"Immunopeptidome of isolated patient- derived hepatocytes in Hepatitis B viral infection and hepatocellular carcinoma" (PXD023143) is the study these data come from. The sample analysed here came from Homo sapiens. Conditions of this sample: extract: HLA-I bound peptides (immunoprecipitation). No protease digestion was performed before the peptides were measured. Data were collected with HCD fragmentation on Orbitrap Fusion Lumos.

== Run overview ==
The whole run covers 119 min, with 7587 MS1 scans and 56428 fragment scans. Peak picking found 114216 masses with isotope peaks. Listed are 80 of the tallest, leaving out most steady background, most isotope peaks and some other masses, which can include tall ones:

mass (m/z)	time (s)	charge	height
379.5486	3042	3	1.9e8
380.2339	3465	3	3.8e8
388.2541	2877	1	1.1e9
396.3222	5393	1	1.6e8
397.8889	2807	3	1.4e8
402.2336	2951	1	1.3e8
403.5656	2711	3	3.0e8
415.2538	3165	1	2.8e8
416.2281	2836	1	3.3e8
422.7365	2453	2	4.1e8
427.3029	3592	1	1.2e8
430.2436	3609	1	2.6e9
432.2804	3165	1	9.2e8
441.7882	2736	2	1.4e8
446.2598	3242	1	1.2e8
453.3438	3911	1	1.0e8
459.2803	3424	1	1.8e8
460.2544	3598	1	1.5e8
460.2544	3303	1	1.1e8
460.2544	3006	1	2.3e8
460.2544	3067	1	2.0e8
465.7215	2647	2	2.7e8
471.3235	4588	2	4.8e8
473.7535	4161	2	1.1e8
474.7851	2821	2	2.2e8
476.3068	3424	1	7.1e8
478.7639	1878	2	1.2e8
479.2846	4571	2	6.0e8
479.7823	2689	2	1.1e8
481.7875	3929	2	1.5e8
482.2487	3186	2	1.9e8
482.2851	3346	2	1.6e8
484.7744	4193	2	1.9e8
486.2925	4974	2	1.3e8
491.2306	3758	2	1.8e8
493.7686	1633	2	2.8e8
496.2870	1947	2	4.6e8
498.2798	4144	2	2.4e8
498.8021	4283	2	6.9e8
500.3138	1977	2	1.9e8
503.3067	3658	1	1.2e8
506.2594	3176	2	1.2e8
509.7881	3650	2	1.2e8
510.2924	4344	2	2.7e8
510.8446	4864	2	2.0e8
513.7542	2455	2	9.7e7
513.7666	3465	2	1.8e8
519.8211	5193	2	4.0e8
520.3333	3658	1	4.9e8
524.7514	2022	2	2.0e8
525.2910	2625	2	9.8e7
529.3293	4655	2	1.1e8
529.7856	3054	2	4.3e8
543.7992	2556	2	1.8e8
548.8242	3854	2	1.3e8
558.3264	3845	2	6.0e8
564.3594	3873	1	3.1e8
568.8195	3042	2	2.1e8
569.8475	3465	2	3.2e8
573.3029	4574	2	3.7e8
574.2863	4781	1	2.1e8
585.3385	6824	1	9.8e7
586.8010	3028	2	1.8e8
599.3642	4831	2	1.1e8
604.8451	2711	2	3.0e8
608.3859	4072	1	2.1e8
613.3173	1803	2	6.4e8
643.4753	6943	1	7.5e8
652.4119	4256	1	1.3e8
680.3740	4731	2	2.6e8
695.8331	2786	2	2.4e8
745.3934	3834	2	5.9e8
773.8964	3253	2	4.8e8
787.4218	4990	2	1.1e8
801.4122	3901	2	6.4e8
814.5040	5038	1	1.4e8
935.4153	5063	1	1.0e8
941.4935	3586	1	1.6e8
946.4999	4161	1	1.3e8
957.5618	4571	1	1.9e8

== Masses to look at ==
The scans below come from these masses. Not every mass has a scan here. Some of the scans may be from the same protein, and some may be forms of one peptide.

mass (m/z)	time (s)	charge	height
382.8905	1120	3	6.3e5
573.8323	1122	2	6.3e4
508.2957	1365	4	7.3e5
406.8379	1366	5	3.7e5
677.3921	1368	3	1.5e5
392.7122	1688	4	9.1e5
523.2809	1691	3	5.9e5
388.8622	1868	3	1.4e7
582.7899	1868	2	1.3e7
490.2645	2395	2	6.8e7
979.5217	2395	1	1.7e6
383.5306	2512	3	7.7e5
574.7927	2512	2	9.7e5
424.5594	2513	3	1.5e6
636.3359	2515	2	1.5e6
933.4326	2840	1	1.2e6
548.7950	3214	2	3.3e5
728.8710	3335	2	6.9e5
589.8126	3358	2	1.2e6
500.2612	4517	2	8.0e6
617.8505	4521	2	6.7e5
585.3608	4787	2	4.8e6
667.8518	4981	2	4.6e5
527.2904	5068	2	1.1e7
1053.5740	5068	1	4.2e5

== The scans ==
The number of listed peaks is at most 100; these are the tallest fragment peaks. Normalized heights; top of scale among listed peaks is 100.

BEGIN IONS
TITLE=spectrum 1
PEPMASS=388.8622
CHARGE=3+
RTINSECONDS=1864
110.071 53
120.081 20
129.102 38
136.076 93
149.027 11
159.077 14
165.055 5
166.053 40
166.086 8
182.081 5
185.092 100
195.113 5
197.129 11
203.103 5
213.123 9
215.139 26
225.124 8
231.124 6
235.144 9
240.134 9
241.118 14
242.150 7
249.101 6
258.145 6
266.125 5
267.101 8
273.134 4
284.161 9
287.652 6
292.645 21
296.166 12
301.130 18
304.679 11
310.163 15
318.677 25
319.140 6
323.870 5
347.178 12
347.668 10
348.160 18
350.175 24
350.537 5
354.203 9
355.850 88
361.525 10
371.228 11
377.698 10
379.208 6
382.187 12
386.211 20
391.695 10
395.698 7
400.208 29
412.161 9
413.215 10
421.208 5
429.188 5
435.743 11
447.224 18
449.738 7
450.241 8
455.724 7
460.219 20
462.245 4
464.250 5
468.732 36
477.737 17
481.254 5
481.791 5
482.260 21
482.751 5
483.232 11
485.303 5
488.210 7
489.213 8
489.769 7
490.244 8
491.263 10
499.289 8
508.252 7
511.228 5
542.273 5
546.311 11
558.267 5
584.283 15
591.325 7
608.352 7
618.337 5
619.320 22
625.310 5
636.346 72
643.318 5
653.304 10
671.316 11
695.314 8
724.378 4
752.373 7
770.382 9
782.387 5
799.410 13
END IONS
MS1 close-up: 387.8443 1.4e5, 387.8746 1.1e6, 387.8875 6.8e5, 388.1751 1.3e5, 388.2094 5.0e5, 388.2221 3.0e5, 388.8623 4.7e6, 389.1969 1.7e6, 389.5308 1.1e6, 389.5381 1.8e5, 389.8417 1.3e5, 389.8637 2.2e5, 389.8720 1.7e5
Fragment matches:
y1 +M(ox) 166.053
y2 +T 267.101
b2 +KE 258.145
b3 +L 371.228
b4 +Q 499.289
b5 +H 636.346
b5^2 318.677
b6 +Y 799.410
b6^2 400.208
b7^2 +V 449.738
y2-CH4SO 203.103
y3-H2O 348.160
b2-H2O 240.134
b2-NH3 241.118
b3-NH3 354.203
b4-NH3 482.260
b5-H2O 618.337
b5-NH3 619.320
b5-NH3^2 310.163
b6-NH3 782.387
b6-NH3^2 391.695
b8-H2O^2 491.263
a5 608.352
internal LQH 379.208
internal QHY 429.188
internal ELQH 508.252
internal LQHY 542.273
immonium H 110.071
immonium Y 136.076
b7^2 13C 450.241
Suggested sequence: KELQHYVTM(ox)
Conf.: high
Alternative assignments: none
From: Serine/threonine-protein kinase mTOR (MTOR, P42345)

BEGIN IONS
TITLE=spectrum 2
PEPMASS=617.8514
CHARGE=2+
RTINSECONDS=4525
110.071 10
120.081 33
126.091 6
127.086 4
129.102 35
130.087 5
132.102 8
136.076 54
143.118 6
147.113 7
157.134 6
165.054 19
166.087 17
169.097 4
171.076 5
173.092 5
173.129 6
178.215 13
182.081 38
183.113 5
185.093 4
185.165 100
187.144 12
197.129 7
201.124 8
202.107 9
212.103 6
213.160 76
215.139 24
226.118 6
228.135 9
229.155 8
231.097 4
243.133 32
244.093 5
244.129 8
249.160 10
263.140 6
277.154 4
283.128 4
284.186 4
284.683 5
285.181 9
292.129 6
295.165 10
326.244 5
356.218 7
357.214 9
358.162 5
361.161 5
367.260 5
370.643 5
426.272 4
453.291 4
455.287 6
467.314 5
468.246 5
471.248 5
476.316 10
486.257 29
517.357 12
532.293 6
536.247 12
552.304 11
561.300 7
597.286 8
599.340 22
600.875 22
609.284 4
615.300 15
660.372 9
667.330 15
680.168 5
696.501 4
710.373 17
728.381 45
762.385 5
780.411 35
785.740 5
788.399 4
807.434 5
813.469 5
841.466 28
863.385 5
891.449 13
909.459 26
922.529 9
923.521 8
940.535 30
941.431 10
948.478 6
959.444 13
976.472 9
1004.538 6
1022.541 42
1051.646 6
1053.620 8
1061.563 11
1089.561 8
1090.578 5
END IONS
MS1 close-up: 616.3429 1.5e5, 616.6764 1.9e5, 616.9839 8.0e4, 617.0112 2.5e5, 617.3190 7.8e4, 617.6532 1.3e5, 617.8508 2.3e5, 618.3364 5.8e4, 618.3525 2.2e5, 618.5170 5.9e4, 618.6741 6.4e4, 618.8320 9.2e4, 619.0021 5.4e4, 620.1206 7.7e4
Fragment matches:
y1 +Y 182.081
y2 +L 295.165
y4 +KE 552.304
y5 +D 667.330
y6 +L 780.411
y7 +E 909.459
y8 +I 1022.541
b2 +LV 213.160
b3 +I 326.244
b4 +E 455.287
b8 940.535
b9 +L 1053.620
y2-H2O 277.154
y7-H2O 891.449
y8-H2O 1004.538
b8-H2O 922.529
a2 185.165
internal IEL 356.218
internal LDK 357.214
internal ELD 358.162
internal IELD 471.248
internal ELDK 486.257
immonium Y 136.076
Suggested sequence: LVIELDKELY
Conf.: high
Alternative assignments: none
From: SWI/SNF-related matrix-associated actin-dependent regulator of chromatin subfamily D member 2 (SMARCD2, Q92925)

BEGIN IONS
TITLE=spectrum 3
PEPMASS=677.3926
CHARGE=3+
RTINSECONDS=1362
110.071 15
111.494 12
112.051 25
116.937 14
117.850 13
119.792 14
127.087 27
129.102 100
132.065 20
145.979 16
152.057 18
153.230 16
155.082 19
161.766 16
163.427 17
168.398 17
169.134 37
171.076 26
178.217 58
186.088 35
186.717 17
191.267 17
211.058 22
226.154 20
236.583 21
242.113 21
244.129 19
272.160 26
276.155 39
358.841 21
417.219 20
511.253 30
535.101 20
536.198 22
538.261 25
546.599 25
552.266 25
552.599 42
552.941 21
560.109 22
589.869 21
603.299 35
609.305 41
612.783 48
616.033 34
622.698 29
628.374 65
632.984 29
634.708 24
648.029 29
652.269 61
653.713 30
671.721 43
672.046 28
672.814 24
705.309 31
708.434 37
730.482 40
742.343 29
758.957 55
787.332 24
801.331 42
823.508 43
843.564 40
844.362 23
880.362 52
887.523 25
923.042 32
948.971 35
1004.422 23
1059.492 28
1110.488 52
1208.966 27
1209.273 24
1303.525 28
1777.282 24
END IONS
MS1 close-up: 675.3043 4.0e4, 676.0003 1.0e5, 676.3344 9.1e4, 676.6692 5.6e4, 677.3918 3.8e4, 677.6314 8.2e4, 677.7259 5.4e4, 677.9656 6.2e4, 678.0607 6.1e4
Fragment matches:
y2 +KE 276.155
y6 730.482
y7 +I 843.564
y13^2 708.434
y14^2 +T 758.957
y16^2 +EK 887.523
y17^2 +A 923.042
y18^3 +N 653.713
b2 +AN 186.088
b8-NH3 742.343
precursor-NH3^3 671.721
Suggested sequence: ANAEKTSGSNVKIVKVKKE
Conf.: fairly high
Alternative assignments: none
From: ATP synthase F(1) complex subunit epsilon, mitochondrial (ATP5F1E, P56381)

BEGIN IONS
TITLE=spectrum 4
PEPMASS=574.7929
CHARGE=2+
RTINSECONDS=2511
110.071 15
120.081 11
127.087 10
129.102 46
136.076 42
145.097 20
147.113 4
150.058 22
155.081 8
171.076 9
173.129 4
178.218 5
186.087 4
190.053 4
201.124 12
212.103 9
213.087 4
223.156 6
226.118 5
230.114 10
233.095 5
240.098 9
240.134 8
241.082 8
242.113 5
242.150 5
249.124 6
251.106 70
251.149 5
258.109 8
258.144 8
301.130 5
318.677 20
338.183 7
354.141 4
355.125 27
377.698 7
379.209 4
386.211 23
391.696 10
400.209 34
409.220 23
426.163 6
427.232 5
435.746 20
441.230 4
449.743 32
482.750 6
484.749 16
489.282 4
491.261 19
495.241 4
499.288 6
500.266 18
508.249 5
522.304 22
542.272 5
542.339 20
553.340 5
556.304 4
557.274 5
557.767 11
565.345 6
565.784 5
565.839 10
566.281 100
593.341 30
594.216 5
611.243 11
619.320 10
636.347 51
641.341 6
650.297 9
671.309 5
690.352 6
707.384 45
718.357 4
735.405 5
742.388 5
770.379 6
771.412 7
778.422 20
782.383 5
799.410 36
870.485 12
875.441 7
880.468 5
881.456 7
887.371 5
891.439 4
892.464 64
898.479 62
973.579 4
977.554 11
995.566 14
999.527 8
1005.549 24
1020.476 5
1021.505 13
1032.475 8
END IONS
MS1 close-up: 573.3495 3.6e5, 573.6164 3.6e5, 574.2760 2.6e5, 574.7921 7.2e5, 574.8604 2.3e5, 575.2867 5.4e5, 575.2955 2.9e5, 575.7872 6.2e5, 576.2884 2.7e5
Relative to scan 1, this peptide measures about 15.99 Da lighter. Shared peaks include that scan's b2, b4, b5, b5^2, b6, b6^2 and b7^2. Moved by the same mass: that scan's y1 to 150.058, y2 to 251.106.
Fragment matches:
y1 +M 150.058
y2 +T 251.106
y5 +HYV 650.297
y7 +LQ 891.439
y8 +E 1020.476
b2 +KE 258.144
b4 +LQ 499.288
b5 +H 636.347
b5^2 318.677
b6 +Y 799.410
b6^2 400.209
b7 +V 898.479
b7^2 449.743
b8 +T 999.527
b8^2 500.266
y2-H2O 233.095
b2-H2O 240.134
b5-NH3 619.320
b6-NH3 782.383
b6-NH3^2 391.696
b7-H2O 880.468
b7-NH3 881.456
b7-NH3^2 441.230
b8-H2O^2 491.261
a6 771.412
a7 870.485
precursor-H2O^2 565.784
precursor-NH3^2 566.281
internal VT-CO 173.129
internal VT 201.124
internal LQ 242.150
internal HY 301.130
internal LQH 379.209
internal ELQH 508.249
internal LQHY 542.272
immonium H 110.071
immonium Y 136.076
Suggested sequence: KELQHYVTM
Conf.: high
Alternative assignments: none
From: Serine/threonine-protein kinase mTOR (MTOR, P42345)
Probably mixed in: QENANALARY/2 at m/z 575.29, with b2 258.109, y2 338.183, y3 409.220, y4 522.304, y5 593.341, y6 707.384, y7 778.422, y8 892.464, y9 1021.505

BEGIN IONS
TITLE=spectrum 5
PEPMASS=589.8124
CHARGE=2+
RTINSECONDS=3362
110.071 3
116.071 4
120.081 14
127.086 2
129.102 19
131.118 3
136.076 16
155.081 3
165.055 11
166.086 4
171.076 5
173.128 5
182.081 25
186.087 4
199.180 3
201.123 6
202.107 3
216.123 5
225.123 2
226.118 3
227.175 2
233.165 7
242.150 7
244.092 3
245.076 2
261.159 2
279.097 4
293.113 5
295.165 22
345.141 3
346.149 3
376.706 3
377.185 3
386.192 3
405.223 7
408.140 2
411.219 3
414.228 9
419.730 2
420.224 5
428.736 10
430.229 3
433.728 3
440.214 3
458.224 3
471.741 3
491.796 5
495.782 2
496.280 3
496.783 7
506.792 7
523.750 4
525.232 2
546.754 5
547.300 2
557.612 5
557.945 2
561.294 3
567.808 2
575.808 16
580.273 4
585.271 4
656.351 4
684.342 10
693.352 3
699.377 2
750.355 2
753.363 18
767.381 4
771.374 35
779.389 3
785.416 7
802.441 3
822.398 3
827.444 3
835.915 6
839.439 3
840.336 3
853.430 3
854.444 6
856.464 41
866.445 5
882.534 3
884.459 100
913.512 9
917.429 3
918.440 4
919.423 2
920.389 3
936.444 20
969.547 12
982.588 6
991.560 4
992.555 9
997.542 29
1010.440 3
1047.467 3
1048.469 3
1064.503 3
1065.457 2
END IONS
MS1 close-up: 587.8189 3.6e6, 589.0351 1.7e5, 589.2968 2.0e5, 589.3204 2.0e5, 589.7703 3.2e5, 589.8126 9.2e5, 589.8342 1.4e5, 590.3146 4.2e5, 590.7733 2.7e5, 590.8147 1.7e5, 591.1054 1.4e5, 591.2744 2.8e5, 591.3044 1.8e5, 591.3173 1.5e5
Fragment matches:
y1 +Y 182.081
y2 +L 295.165
b2 +GQ 186.087
b5 +NRE 585.271
b6 +V 684.342
b7 +S 771.374
b7^2 386.192
b8 +I 884.459
b9 +L 997.542
b7-H2O 753.363
b7-H2O^2 377.185
b8-H2O 866.445
b8-H2O^2 433.728
a6 656.351
a8 856.464
a9 969.547
immonium Y 136.076
Suggested sequence: GQNREVSILY
Conf.: high
Alternative assignments: none
From: MORC family CW-type zinc finger protein 4 (MORC4, Q8TE76)

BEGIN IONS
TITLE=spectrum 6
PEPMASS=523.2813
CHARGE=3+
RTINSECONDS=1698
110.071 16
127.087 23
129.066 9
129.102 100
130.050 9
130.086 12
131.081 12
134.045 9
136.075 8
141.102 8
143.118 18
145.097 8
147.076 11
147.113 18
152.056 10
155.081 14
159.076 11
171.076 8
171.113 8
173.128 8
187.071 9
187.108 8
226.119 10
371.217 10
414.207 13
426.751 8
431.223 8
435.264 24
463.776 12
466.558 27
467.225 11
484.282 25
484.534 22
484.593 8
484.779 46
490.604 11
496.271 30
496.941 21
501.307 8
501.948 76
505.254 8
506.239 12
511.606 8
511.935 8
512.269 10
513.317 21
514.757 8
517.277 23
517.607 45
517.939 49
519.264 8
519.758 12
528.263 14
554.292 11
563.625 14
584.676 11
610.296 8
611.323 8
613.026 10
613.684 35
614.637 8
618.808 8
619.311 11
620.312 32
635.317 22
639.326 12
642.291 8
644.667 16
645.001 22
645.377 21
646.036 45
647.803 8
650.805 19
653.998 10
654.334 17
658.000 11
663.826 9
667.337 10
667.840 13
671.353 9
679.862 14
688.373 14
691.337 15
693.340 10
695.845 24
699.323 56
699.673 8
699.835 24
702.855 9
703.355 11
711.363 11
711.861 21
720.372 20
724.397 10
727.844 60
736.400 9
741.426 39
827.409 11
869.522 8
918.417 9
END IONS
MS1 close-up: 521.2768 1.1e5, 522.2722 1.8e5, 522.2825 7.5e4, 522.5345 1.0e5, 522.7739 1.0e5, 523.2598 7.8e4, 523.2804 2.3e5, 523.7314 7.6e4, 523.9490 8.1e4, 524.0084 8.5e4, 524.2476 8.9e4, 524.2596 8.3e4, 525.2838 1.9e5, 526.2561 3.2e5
Fragment matches:
y1 +K 147.113
y2^2 +N 131.081
y5 +FM(ox)S 642.291
y7 +KG 827.409
y7^2 414.207
y9^2 +VE 528.263
y11^2 +RD 663.826
y12^2 +I 720.372
b4 513.317
b6 +VE 741.426
b6^2 371.217
b7 +K 869.522
b7^2 435.264
b8^2 +G 463.776
b12^2 711.363
y1-H2O 129.102
y1-NH3 130.086
y4-CH4SO 431.223
y6-CH4SO 635.317
y9-H2O^2 519.264
y12-CH4SO^2 688.373
y12-NH3^2 711.861
b6-NH3 724.397
b7-NH3^2 426.751
b12-NH3^2 702.855
precursor-CH4SO^3 501.948
precursor-H2O^3 517.277
precursor-NH3^3 517.607
precursor-NH3^3 13C 517.939
b12-NH3^2 13C 703.355
Suggested sequence: KIRDVEKGFM(ox)SNK
Conf.: high
Alternative assignments: none
From: Dynamin-2 (DNM2, P50570)

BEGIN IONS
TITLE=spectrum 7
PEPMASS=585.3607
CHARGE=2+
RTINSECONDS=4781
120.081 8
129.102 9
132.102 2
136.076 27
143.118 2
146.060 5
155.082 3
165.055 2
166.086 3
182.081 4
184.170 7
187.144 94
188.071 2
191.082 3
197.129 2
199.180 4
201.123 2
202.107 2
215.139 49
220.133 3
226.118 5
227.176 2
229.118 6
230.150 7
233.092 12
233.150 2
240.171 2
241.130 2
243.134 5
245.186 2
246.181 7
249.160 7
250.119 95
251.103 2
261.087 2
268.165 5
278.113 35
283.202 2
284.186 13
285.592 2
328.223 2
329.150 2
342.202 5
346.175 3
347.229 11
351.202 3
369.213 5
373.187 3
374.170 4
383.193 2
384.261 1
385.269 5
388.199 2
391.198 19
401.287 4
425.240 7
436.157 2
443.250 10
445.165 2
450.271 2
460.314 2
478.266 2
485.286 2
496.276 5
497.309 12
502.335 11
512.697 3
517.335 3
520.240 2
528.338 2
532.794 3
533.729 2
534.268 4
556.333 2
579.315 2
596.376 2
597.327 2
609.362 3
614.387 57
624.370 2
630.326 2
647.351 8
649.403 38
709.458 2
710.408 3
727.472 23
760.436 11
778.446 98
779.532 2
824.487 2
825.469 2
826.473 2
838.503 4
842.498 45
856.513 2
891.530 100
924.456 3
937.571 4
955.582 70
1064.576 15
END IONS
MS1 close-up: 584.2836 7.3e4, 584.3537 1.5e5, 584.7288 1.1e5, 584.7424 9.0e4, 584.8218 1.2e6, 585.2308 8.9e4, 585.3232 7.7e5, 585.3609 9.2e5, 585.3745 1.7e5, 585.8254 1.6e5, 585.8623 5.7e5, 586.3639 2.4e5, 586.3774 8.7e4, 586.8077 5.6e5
Fragment matches:
y2 +KV 246.181
y3 +T 347.229
y4 +I 460.314
y5 +G 517.335
y6 +P 614.387
y7 +L 727.472
y8 +D 842.498
y9 +I 955.582
b2 +TL 215.139
b3 +I 328.223
b4 +D 443.250
b5 +L 556.333
b7 +PG 710.408
y6-H2O 596.376
y7-H2O 709.458
y8-H2O 824.487
y8-NH3 825.469
y9-H2O 937.571
b2-H2O 197.129
b4-H2O 425.240
a2 187.144
a5 528.338
internal LPG 268.165
internal LID 342.202
internal PGIT 369.213
internal DLPG 383.193
internal PGITK 497.309
y8-NH3 13C 826.473
Suggested sequence: TLIDLPGITKV
Conf.: high
Alternative assignments: none
From: Dynamin-2 (DNM2, P50570) (or a close relative)

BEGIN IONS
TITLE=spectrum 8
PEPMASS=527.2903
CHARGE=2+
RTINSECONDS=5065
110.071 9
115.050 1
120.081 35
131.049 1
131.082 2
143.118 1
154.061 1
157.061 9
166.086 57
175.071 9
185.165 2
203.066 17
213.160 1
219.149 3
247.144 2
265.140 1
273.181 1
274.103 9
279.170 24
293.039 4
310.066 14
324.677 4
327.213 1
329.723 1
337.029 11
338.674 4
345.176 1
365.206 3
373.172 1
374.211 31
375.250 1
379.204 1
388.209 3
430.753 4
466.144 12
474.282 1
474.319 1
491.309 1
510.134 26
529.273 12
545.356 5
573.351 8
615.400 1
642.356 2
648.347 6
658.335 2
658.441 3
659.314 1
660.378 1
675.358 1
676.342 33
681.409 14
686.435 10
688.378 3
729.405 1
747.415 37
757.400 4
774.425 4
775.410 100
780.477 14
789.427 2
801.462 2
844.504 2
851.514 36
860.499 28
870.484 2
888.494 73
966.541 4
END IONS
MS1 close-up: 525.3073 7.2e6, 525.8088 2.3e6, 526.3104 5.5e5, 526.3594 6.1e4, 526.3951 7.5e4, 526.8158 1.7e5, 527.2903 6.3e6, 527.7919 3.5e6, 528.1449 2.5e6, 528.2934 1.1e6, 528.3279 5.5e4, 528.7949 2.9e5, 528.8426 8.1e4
Fragment matches:
y1 +F 166.086
y2 +L 279.170
y5 +RFV 681.409
y6 +V 780.477
y7 +A 851.514
y8 +D 966.541
b2 +SD 203.066
b3 +A 274.103
b4 +V 373.172
b5 +R 529.273
b5^2 265.140
b6 +F 676.342
b6^2 338.674
b7 +V 775.410
b7^2 388.209
b8 +L 888.494
b6-H2O 658.335
b6-NH3 659.314
b7-H2O 757.400
b7-H2O^2 379.204
b8-H2O 870.484
a2 175.071
a4 345.176
a6 648.347
a7 747.415
a8 860.499
internal VL-CO 185.165
internal VL 213.160
internal FV-CO 219.149
internal FV 247.144
internal AVR 327.213
internal AVRF 474.282
immonium F 120.081
Suggested sequence: SDAVRFVLF
Conf.: high
Alternative assignments: none
From: ATP-binding cassette sub-family G member 1 (ABCG1, P45844)

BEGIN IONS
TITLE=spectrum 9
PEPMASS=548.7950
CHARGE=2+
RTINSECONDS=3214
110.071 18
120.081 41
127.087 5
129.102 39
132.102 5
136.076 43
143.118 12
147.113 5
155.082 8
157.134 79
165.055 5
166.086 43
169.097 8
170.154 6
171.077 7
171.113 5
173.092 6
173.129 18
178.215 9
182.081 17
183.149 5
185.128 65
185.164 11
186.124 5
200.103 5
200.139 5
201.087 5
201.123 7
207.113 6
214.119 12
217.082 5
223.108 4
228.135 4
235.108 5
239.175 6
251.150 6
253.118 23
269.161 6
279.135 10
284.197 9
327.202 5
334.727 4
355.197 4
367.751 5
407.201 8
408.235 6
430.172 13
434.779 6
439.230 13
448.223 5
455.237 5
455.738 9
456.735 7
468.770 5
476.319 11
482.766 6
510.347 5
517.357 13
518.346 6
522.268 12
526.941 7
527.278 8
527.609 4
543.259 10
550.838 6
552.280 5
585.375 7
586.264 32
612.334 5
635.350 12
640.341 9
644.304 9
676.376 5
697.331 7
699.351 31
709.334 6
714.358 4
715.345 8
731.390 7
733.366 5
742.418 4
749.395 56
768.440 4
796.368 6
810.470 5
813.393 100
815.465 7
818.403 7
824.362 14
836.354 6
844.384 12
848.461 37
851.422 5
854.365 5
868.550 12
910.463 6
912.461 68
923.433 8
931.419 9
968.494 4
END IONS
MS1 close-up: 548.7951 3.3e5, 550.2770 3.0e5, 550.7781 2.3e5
Fragment matches:
y1 +Y 182.081
y3 +RT 439.230
y4 +M(ox) 586.264
y5 +I 699.351
y6 +N 813.393
y6^2 407.201
y7 +V 912.461
y7^2 456.735
b2 +AL 185.128
b3 +V 284.197
y4-CH4SO 522.268
y5-CH4SO 635.350
y6-CH4SO 749.395
y6-NH3 796.368
y7-CH4SO 848.461
y7-NH3^2 448.223
a2 157.134
internal LVN 327.202
immonium Y 136.076
Suggested sequence: ALVNIM(ox)RTY
Conf.: high
Alternative assignments: none
From: Catenin beta-1 (CTNNB1, P35222)

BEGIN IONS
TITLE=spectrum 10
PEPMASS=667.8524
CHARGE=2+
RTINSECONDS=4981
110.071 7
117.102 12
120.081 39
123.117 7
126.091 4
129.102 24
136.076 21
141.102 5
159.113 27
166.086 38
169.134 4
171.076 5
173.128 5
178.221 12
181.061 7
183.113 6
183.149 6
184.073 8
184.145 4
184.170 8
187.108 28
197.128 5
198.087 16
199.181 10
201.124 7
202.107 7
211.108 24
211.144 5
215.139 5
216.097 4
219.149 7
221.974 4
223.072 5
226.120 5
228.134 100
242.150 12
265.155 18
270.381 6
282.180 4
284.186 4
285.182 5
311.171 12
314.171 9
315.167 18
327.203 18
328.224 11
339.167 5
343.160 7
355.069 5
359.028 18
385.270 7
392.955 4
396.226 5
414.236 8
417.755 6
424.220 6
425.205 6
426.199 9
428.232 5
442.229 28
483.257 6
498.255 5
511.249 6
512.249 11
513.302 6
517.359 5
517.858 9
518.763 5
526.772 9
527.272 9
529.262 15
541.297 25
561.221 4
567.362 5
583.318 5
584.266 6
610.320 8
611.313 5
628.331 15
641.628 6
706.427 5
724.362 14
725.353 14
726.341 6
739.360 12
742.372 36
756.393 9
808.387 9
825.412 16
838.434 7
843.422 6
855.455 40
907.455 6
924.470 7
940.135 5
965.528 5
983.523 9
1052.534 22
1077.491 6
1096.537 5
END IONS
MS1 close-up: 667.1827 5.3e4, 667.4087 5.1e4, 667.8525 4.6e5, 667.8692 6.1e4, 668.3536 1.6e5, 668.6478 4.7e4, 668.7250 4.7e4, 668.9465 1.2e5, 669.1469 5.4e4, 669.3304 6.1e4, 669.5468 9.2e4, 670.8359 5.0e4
Fragment matches:
y1 +F 166.086
y2 +V 265.155
b2 +VQ 228.134
b3 +V 327.203
b4 +D 442.229
b5 +V 541.297
b6 +S 628.331
b7 +N 742.372
b8 +L 855.455
b9 +Q 983.523
b2-NH3 211.108
b4-H2O 424.220
b4-NH3 425.205
b6-H2O 610.320
b7-H2O 724.362
b7-NH3 725.353
b8-NH3 838.434
b10-H2O 1052.534
a4 414.236
a5 513.302
internal VS-CO 159.113
internal VS 187.108
internal QS-H2O 198.087
internal QS 216.097
internal LQ 242.150
internal VDV 314.171
internal SNL 315.167
internal QVD 343.160
immonium F 120.081
Suggested sequence: VQVDVSNLQSVF
Conf.: high
Alternative assignments: none
From: 3-keto-steroid reductase/17-beta-hydroxysteroid dehydrogenase 7 (HSD17B7, P56937)

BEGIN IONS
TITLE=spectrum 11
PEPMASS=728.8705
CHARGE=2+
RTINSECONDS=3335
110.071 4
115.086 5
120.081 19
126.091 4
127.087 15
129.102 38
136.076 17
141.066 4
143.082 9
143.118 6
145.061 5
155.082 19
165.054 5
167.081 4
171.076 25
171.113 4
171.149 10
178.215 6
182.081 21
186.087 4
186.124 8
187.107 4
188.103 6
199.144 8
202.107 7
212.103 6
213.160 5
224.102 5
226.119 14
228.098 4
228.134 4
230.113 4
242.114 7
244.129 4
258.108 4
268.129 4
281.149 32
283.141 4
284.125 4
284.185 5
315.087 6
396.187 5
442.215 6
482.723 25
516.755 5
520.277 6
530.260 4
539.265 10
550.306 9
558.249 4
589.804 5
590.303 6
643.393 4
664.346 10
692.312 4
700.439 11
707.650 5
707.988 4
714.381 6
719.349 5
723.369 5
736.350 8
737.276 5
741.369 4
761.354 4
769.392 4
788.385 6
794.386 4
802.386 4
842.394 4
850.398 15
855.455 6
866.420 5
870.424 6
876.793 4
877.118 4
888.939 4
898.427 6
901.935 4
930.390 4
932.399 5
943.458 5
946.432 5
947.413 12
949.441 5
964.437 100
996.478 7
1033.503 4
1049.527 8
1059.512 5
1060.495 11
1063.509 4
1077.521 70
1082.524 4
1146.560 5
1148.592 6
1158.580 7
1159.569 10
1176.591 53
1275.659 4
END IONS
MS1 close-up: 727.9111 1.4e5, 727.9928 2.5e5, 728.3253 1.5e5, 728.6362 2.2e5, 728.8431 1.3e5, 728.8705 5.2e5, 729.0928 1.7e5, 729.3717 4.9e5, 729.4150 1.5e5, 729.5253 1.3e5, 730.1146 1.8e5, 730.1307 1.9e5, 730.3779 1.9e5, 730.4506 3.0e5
Fragment matches:
y1 +Y 182.081
y2 +V 281.149
b4 520.277
b6 +TD 736.350
b7 +N 850.398
b8 +N 964.437
b8^2 482.723
b9 +I 1077.521
b9^2 539.265
b10 +V 1176.591
b11 +V 1275.659
b8-H2O 946.432
b8-NH3 947.413
b9-H2O 1059.512
b9-NH3 1060.495
b9-H2O^2 530.260
b10-H2O 1158.580
b10-NH3 1159.569
a9 1049.527
a10 1148.592
internal VV-CO 171.149
internal VV 199.144
internal IV 213.160
internal NI 228.134
immonium Y 136.076
Suggested sequence: KVYETDNNIVVY
Conf.: high
Alternative assignments: none
From: 6-pyruvoyl tetrahydrobiopterin synthase (PTS, Q03393)

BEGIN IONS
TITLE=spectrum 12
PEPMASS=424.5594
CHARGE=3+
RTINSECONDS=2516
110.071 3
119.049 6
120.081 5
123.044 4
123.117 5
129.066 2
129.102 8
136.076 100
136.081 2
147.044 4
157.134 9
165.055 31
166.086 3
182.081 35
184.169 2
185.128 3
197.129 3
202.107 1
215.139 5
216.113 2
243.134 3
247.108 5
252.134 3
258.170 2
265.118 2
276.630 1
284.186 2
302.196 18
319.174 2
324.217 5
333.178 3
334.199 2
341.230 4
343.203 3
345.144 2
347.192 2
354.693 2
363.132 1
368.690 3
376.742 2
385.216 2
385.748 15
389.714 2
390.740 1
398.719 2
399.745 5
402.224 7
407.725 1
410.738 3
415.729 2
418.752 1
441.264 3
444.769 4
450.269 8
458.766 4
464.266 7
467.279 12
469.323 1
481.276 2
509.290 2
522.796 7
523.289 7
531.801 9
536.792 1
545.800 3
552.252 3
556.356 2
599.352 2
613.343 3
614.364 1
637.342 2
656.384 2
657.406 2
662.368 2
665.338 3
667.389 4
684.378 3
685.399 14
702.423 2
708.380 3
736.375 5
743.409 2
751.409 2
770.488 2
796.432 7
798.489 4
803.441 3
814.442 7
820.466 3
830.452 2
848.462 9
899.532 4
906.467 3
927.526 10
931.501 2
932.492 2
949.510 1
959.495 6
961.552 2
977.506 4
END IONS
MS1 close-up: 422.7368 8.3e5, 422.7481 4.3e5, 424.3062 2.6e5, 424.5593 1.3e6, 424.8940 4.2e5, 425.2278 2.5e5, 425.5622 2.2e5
Fragment matches:
y1 +Y 182.081
y2 +Y 345.144
b2 +AL 185.128
b3 +R 341.230
b4 +K 469.323
b5 +S 556.356
b6 +E 685.399
b6^2 343.203
b7 +I 798.489
b7^2 399.745
b8 +E 927.526
b8^2 464.266
b9^2 +Y 545.800
b6-H2O 667.389
b6-H2O^2 334.199
b7-H2O^2 390.740
b9-H2O^2 536.792
a2 157.134
a6 657.406
a7 770.488
a8 899.532
immonium Y 136.076
Suggested sequence: ALRKSEIEYY
Conf.: high
Alternative assignments: none
From: Large ribosomal subunit protein eL30 (RPL30, P62888)

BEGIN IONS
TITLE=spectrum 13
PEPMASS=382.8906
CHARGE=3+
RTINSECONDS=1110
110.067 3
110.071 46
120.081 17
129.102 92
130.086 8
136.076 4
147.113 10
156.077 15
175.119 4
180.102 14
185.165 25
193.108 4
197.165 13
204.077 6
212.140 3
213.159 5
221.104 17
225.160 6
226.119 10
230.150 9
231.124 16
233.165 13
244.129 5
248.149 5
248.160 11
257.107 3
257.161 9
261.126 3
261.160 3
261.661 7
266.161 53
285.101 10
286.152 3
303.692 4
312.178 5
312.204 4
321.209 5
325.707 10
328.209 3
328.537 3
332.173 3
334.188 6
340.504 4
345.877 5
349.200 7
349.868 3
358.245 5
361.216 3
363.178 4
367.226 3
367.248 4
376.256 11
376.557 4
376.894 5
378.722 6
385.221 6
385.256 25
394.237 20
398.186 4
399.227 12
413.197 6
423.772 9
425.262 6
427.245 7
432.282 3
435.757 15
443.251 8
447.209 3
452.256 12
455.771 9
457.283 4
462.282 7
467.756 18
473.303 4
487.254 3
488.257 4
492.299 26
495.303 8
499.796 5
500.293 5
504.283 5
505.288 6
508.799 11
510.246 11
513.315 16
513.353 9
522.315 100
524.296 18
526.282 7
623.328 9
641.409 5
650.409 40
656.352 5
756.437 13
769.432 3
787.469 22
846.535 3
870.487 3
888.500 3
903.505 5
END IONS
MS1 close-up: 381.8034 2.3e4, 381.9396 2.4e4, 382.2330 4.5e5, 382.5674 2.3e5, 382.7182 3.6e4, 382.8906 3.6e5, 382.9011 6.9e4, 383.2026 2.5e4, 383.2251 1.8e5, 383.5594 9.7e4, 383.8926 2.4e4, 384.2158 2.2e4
Fragment matches:
y1 +H 156.077
y2 +R 312.178
y3 +L 425.262
y4 +P 522.315
y4^2 261.661
y5 +K 650.409
y5^2 325.707
y6 +H 787.469
y6^2 394.237
y7^2 +M(ox) 467.756
y8^2 +L 524.296
y8^3 349.868
b2 +VL 213.159
y4-NH3 505.288
y7-CH4SO^2 435.757
y8-CH4SO^2 492.299
a2 185.165
internal PLR 367.248
internal LM(ox)H 398.186
internal M(ox)HK 413.197
internal M(ox)HKP 510.246
internal LM(ox)HK 526.282
immonium H 110.071
Suggested sequence: VLM(ox)HKPLRH
Conf.: high
Alternative assignments: none
From: Serine/threonine-protein kinase mTOR (MTOR, P42345)
Probably mixed in: KLFDKHKTK/3 at m/z 382.23, with y1 147.113, y2 248.160, y3 376.256, b4 504.283, y4 513.315, y5 641.409, y6 756.437, b6 769.432, y7 903.505

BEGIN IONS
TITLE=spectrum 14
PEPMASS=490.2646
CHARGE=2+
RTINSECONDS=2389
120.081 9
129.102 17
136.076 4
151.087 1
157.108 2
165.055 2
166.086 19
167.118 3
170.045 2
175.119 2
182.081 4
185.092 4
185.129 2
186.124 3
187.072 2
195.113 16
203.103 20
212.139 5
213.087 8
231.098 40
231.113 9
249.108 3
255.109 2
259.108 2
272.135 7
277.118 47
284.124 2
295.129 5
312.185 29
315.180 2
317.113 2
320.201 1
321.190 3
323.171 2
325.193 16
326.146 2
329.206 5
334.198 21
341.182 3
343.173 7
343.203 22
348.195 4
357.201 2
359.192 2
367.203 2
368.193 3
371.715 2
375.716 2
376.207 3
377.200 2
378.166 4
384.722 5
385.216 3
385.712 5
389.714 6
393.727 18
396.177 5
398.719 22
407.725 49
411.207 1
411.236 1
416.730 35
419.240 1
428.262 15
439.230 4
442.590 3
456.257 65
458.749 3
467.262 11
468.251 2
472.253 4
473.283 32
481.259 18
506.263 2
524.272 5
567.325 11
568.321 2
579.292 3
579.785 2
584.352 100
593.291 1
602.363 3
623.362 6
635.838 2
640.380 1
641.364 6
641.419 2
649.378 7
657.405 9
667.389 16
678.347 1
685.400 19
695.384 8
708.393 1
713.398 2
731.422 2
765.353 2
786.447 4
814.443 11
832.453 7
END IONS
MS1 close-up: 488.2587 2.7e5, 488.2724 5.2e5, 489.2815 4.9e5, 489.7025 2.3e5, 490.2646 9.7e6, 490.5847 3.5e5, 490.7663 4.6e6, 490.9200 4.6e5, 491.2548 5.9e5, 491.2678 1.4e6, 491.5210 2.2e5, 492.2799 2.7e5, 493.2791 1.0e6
Fragment matches:
y1 +F 166.086
y2 +E 295.129
y3 +T 396.177
y4 +K 524.272
y6 +AL 708.393
b2 +RD 272.135
b3 +A 343.173
b4 +L 456.257
b5 +K 584.352
b6 +T 685.400
b6^2 343.203
b7 +E 814.443
b7^2 407.725
y2-H2O 277.118
y3-H2O 378.166
y4-H2O 506.263
b2-NH3 255.109
b3-NH3 326.146
b4-NH3 439.230
b5-NH3 567.325
b6-H2O 667.389
b6-H2O^2 334.198
b7-H2O^2 398.719
a3 315.180
a4 428.262
a6 657.405
a7 786.447
precursor-H2O^2 481.259
internal AL 185.129
internal DA 187.072
internal TE-CO 203.103
internal TE-H2O 213.087
internal TE 231.098
internal KTE-H2O 341.182
internal KTE 359.192
immonium F 120.081
Suggested sequence: RDALKTEF
Conf.: high
Alternative assignments: none
From: ATP synthase F(1) complex subunit epsilon, mitochondrial (ATP5F1E, P56381) (or a close relative)

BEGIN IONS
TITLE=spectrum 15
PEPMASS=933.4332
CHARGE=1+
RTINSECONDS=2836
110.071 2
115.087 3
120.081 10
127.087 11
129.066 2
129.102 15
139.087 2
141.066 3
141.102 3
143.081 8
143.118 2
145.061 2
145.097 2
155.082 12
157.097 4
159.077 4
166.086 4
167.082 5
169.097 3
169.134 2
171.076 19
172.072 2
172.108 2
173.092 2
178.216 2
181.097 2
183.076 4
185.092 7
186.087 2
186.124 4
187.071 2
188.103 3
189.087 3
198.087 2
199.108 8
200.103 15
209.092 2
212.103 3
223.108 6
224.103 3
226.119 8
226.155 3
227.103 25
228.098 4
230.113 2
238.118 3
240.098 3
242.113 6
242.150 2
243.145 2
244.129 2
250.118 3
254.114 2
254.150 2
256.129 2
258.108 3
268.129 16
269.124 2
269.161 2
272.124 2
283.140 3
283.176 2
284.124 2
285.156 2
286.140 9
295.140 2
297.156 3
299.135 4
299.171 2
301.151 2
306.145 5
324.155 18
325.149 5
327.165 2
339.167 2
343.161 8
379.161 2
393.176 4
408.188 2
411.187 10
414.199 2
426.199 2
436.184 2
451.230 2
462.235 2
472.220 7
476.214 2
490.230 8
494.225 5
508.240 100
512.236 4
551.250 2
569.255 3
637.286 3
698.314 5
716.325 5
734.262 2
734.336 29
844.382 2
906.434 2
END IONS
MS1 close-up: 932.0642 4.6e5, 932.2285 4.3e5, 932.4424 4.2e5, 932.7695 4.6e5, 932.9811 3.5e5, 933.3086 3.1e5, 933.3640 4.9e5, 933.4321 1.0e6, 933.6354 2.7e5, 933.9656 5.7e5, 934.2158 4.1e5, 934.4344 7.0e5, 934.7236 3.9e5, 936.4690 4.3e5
Fragment matches:
y1 +F 166.086
y2 +G 223.108
y3 +T 324.155
y4 +S 411.187
y5 +P 508.240
y6 +E 637.286
y7 +P 734.336
b2 +AQ 200.103
b3 +P 297.156
b4 +E 426.199
y3-H2O 306.145
y4-H2O 393.176
y5-H2O 490.230
y7-H2O 716.325
y8-H2O 844.382
b4-H2O 408.188
a2 172.108
a3 269.161
internal TG-H2O 141.066
internal PS-CO 157.097
internal TG 159.077
internal PS-H2O 167.082
internal ST-H2O 171.076
internal PS 185.092
internal ST 189.087
internal PE-CO 199.108
internal PE-H2O 209.092
internal QP 226.119
internal PE 227.103
internal PST-H2O 268.129
internal PST 286.140
internal PSTG 343.161
internal PEPST 512.236
internal PEPSTG 569.255
immonium F 120.081
Suggested sequence: AQPEPSTGF
Conf.: high
Alternative assignments: none
From: Transmembrane and ubiquitin-like domain-containing protein 1 (TMUB1, Q9BVT8)

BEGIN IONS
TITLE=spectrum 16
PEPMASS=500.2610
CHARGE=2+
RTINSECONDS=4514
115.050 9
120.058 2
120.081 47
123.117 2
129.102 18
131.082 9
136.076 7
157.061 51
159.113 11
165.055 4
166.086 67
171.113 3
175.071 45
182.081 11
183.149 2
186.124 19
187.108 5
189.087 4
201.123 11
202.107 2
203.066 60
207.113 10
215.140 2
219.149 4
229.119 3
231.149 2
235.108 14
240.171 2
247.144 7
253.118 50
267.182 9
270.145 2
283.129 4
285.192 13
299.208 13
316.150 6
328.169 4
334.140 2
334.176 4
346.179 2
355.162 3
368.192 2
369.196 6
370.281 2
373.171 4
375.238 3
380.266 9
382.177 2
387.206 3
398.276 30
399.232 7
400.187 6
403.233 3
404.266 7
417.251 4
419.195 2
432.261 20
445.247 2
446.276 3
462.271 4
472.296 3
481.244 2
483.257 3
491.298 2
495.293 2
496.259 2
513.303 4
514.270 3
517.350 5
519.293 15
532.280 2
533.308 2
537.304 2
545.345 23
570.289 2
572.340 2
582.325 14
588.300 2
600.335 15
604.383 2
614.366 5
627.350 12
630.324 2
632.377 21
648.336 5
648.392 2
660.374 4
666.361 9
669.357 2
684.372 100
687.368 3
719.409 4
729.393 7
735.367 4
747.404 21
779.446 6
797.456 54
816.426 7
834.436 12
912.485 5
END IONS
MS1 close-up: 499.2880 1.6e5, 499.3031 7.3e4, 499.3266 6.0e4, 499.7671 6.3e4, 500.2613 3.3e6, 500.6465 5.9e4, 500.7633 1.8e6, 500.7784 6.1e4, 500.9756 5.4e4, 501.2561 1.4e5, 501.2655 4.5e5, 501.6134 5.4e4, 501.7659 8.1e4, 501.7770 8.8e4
Fragment matches:
y1 +F 166.086
y2 +S 253.118
y3 +F 400.187
y5 +KV 627.350
y6 +G 684.372
y7 +L 797.456
y7^2 399.232
y8 +D 912.485
b2 +SD 203.066
b3 +L 316.150
b4 +G 373.171
b6 +KV 600.335
b7 +F 747.404
b8 +S 834.436
y2-H2O 235.108
y3-H2O 382.177
y4-H2O 481.244
y6-H2O 666.361
y6-NH3^2 334.176
y7-H2O 779.446
b4-H2O 355.162
b5-H2O 483.257
b6-H2O 582.325
b7-H2O 729.393
b8-H2O 816.426
a2 175.071
a6 572.340
a7 719.409
internal LG 171.113
internal GK 186.124
internal DL-CO 201.123
internal VF-CO 219.149
internal DL 229.119
internal VF 247.144
internal GKV 285.192
internal LGK 299.208
internal KVF 375.238
internal LGKV 398.276
internal GKVF 432.261
internal KVFS 462.271
immonium F 120.081
Suggested sequence: SDLGKVFSF
Conf.: high
Alternative assignments: none
From: E3 ISG15--protein ligase HERC5 (HERC5, Q9UII4)

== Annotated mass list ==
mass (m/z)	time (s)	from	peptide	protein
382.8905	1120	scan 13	VLM(ox)HKPLRH	MTOR
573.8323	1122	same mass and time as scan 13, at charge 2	VLM(ox)HKPLRH	MTOR
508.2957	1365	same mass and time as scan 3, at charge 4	ANAEKTSGSNVKIVKVKKE	ATP5F1E
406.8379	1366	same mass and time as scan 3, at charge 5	ANAEKTSGSNVKIVKVKKE	ATP5F1E
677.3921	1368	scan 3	ANAEKTSGSNVKIVKVKKE	ATP5F1E
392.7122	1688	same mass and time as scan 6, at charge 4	KIRDVEKGFM(ox)SNK	DNM2
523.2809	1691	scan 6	KIRDVEKGFM(ox)SNK	DNM2
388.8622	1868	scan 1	KELQHYVTM(ox)	MTOR
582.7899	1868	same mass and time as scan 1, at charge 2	KELQHYVTM(ox)	MTOR
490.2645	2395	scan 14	RDALKTEF	ATP5F1E (or a close relative)
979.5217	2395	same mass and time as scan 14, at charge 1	RDALKTEF	ATP5F1E (or a close relative)
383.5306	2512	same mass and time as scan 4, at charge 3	KELQHYVTM	MTOR
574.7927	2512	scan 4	KELQHYVTM	MTOR
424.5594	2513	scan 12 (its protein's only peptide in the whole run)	ALRKSEIEYY	RPL30 (rests on one peptide)
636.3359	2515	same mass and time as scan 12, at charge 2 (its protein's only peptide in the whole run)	ALRKSEIEYY	RPL30 (rests on one peptide)
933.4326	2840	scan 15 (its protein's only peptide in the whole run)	AQPEPSTGF	TMUB1 (rests on one peptide)
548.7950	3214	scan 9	ALVNIM(ox)RTY	CTNNB1
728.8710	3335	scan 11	KVYETDNNIVVY	PTS
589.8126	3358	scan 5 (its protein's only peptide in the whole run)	GQNREVSILY	MORC4 (rests on one peptide)
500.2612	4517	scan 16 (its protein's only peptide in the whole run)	SDLGKVFSF	HERC5 (rests on one peptide)
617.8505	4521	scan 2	LVIELDKELY	SMARCD2
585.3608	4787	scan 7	TLIDLPGITKV	DNM2 (or a close relative)
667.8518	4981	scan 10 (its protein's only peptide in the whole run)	VQVDVSNLQSVF	HSD17B7 (rests on one peptide)
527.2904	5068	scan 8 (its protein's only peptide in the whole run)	SDAVRFVLF	ABCG1 (rests on one peptide)
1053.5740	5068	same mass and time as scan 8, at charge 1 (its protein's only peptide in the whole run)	SDAVRFVLF	ABCG1 (rests on one peptide)

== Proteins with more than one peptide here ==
- Scans 1, 4 and 13: 2 peptides of Serine/threonine-protein kinase mTOR (MTOR, P42345). These scans cover residues 42-50 and 546-554 of its 2549 residues.
- Scans 3 and 14: 2 peptides of ATP synthase F(1) complex subunit epsilon, mitochondrial (ATP5F1E, P56381). These scans cover residues 24-31 and 33-51 of its 51 residues. 1 of the peptides could also come from a close relative.
- Scans 6 and 7: 2 peptides of Dynamin-2 (DNM2, P50570). These scans cover residues 133-143 and 571-583 of its 870 residues. 1 of the peptides could also come from a close relative.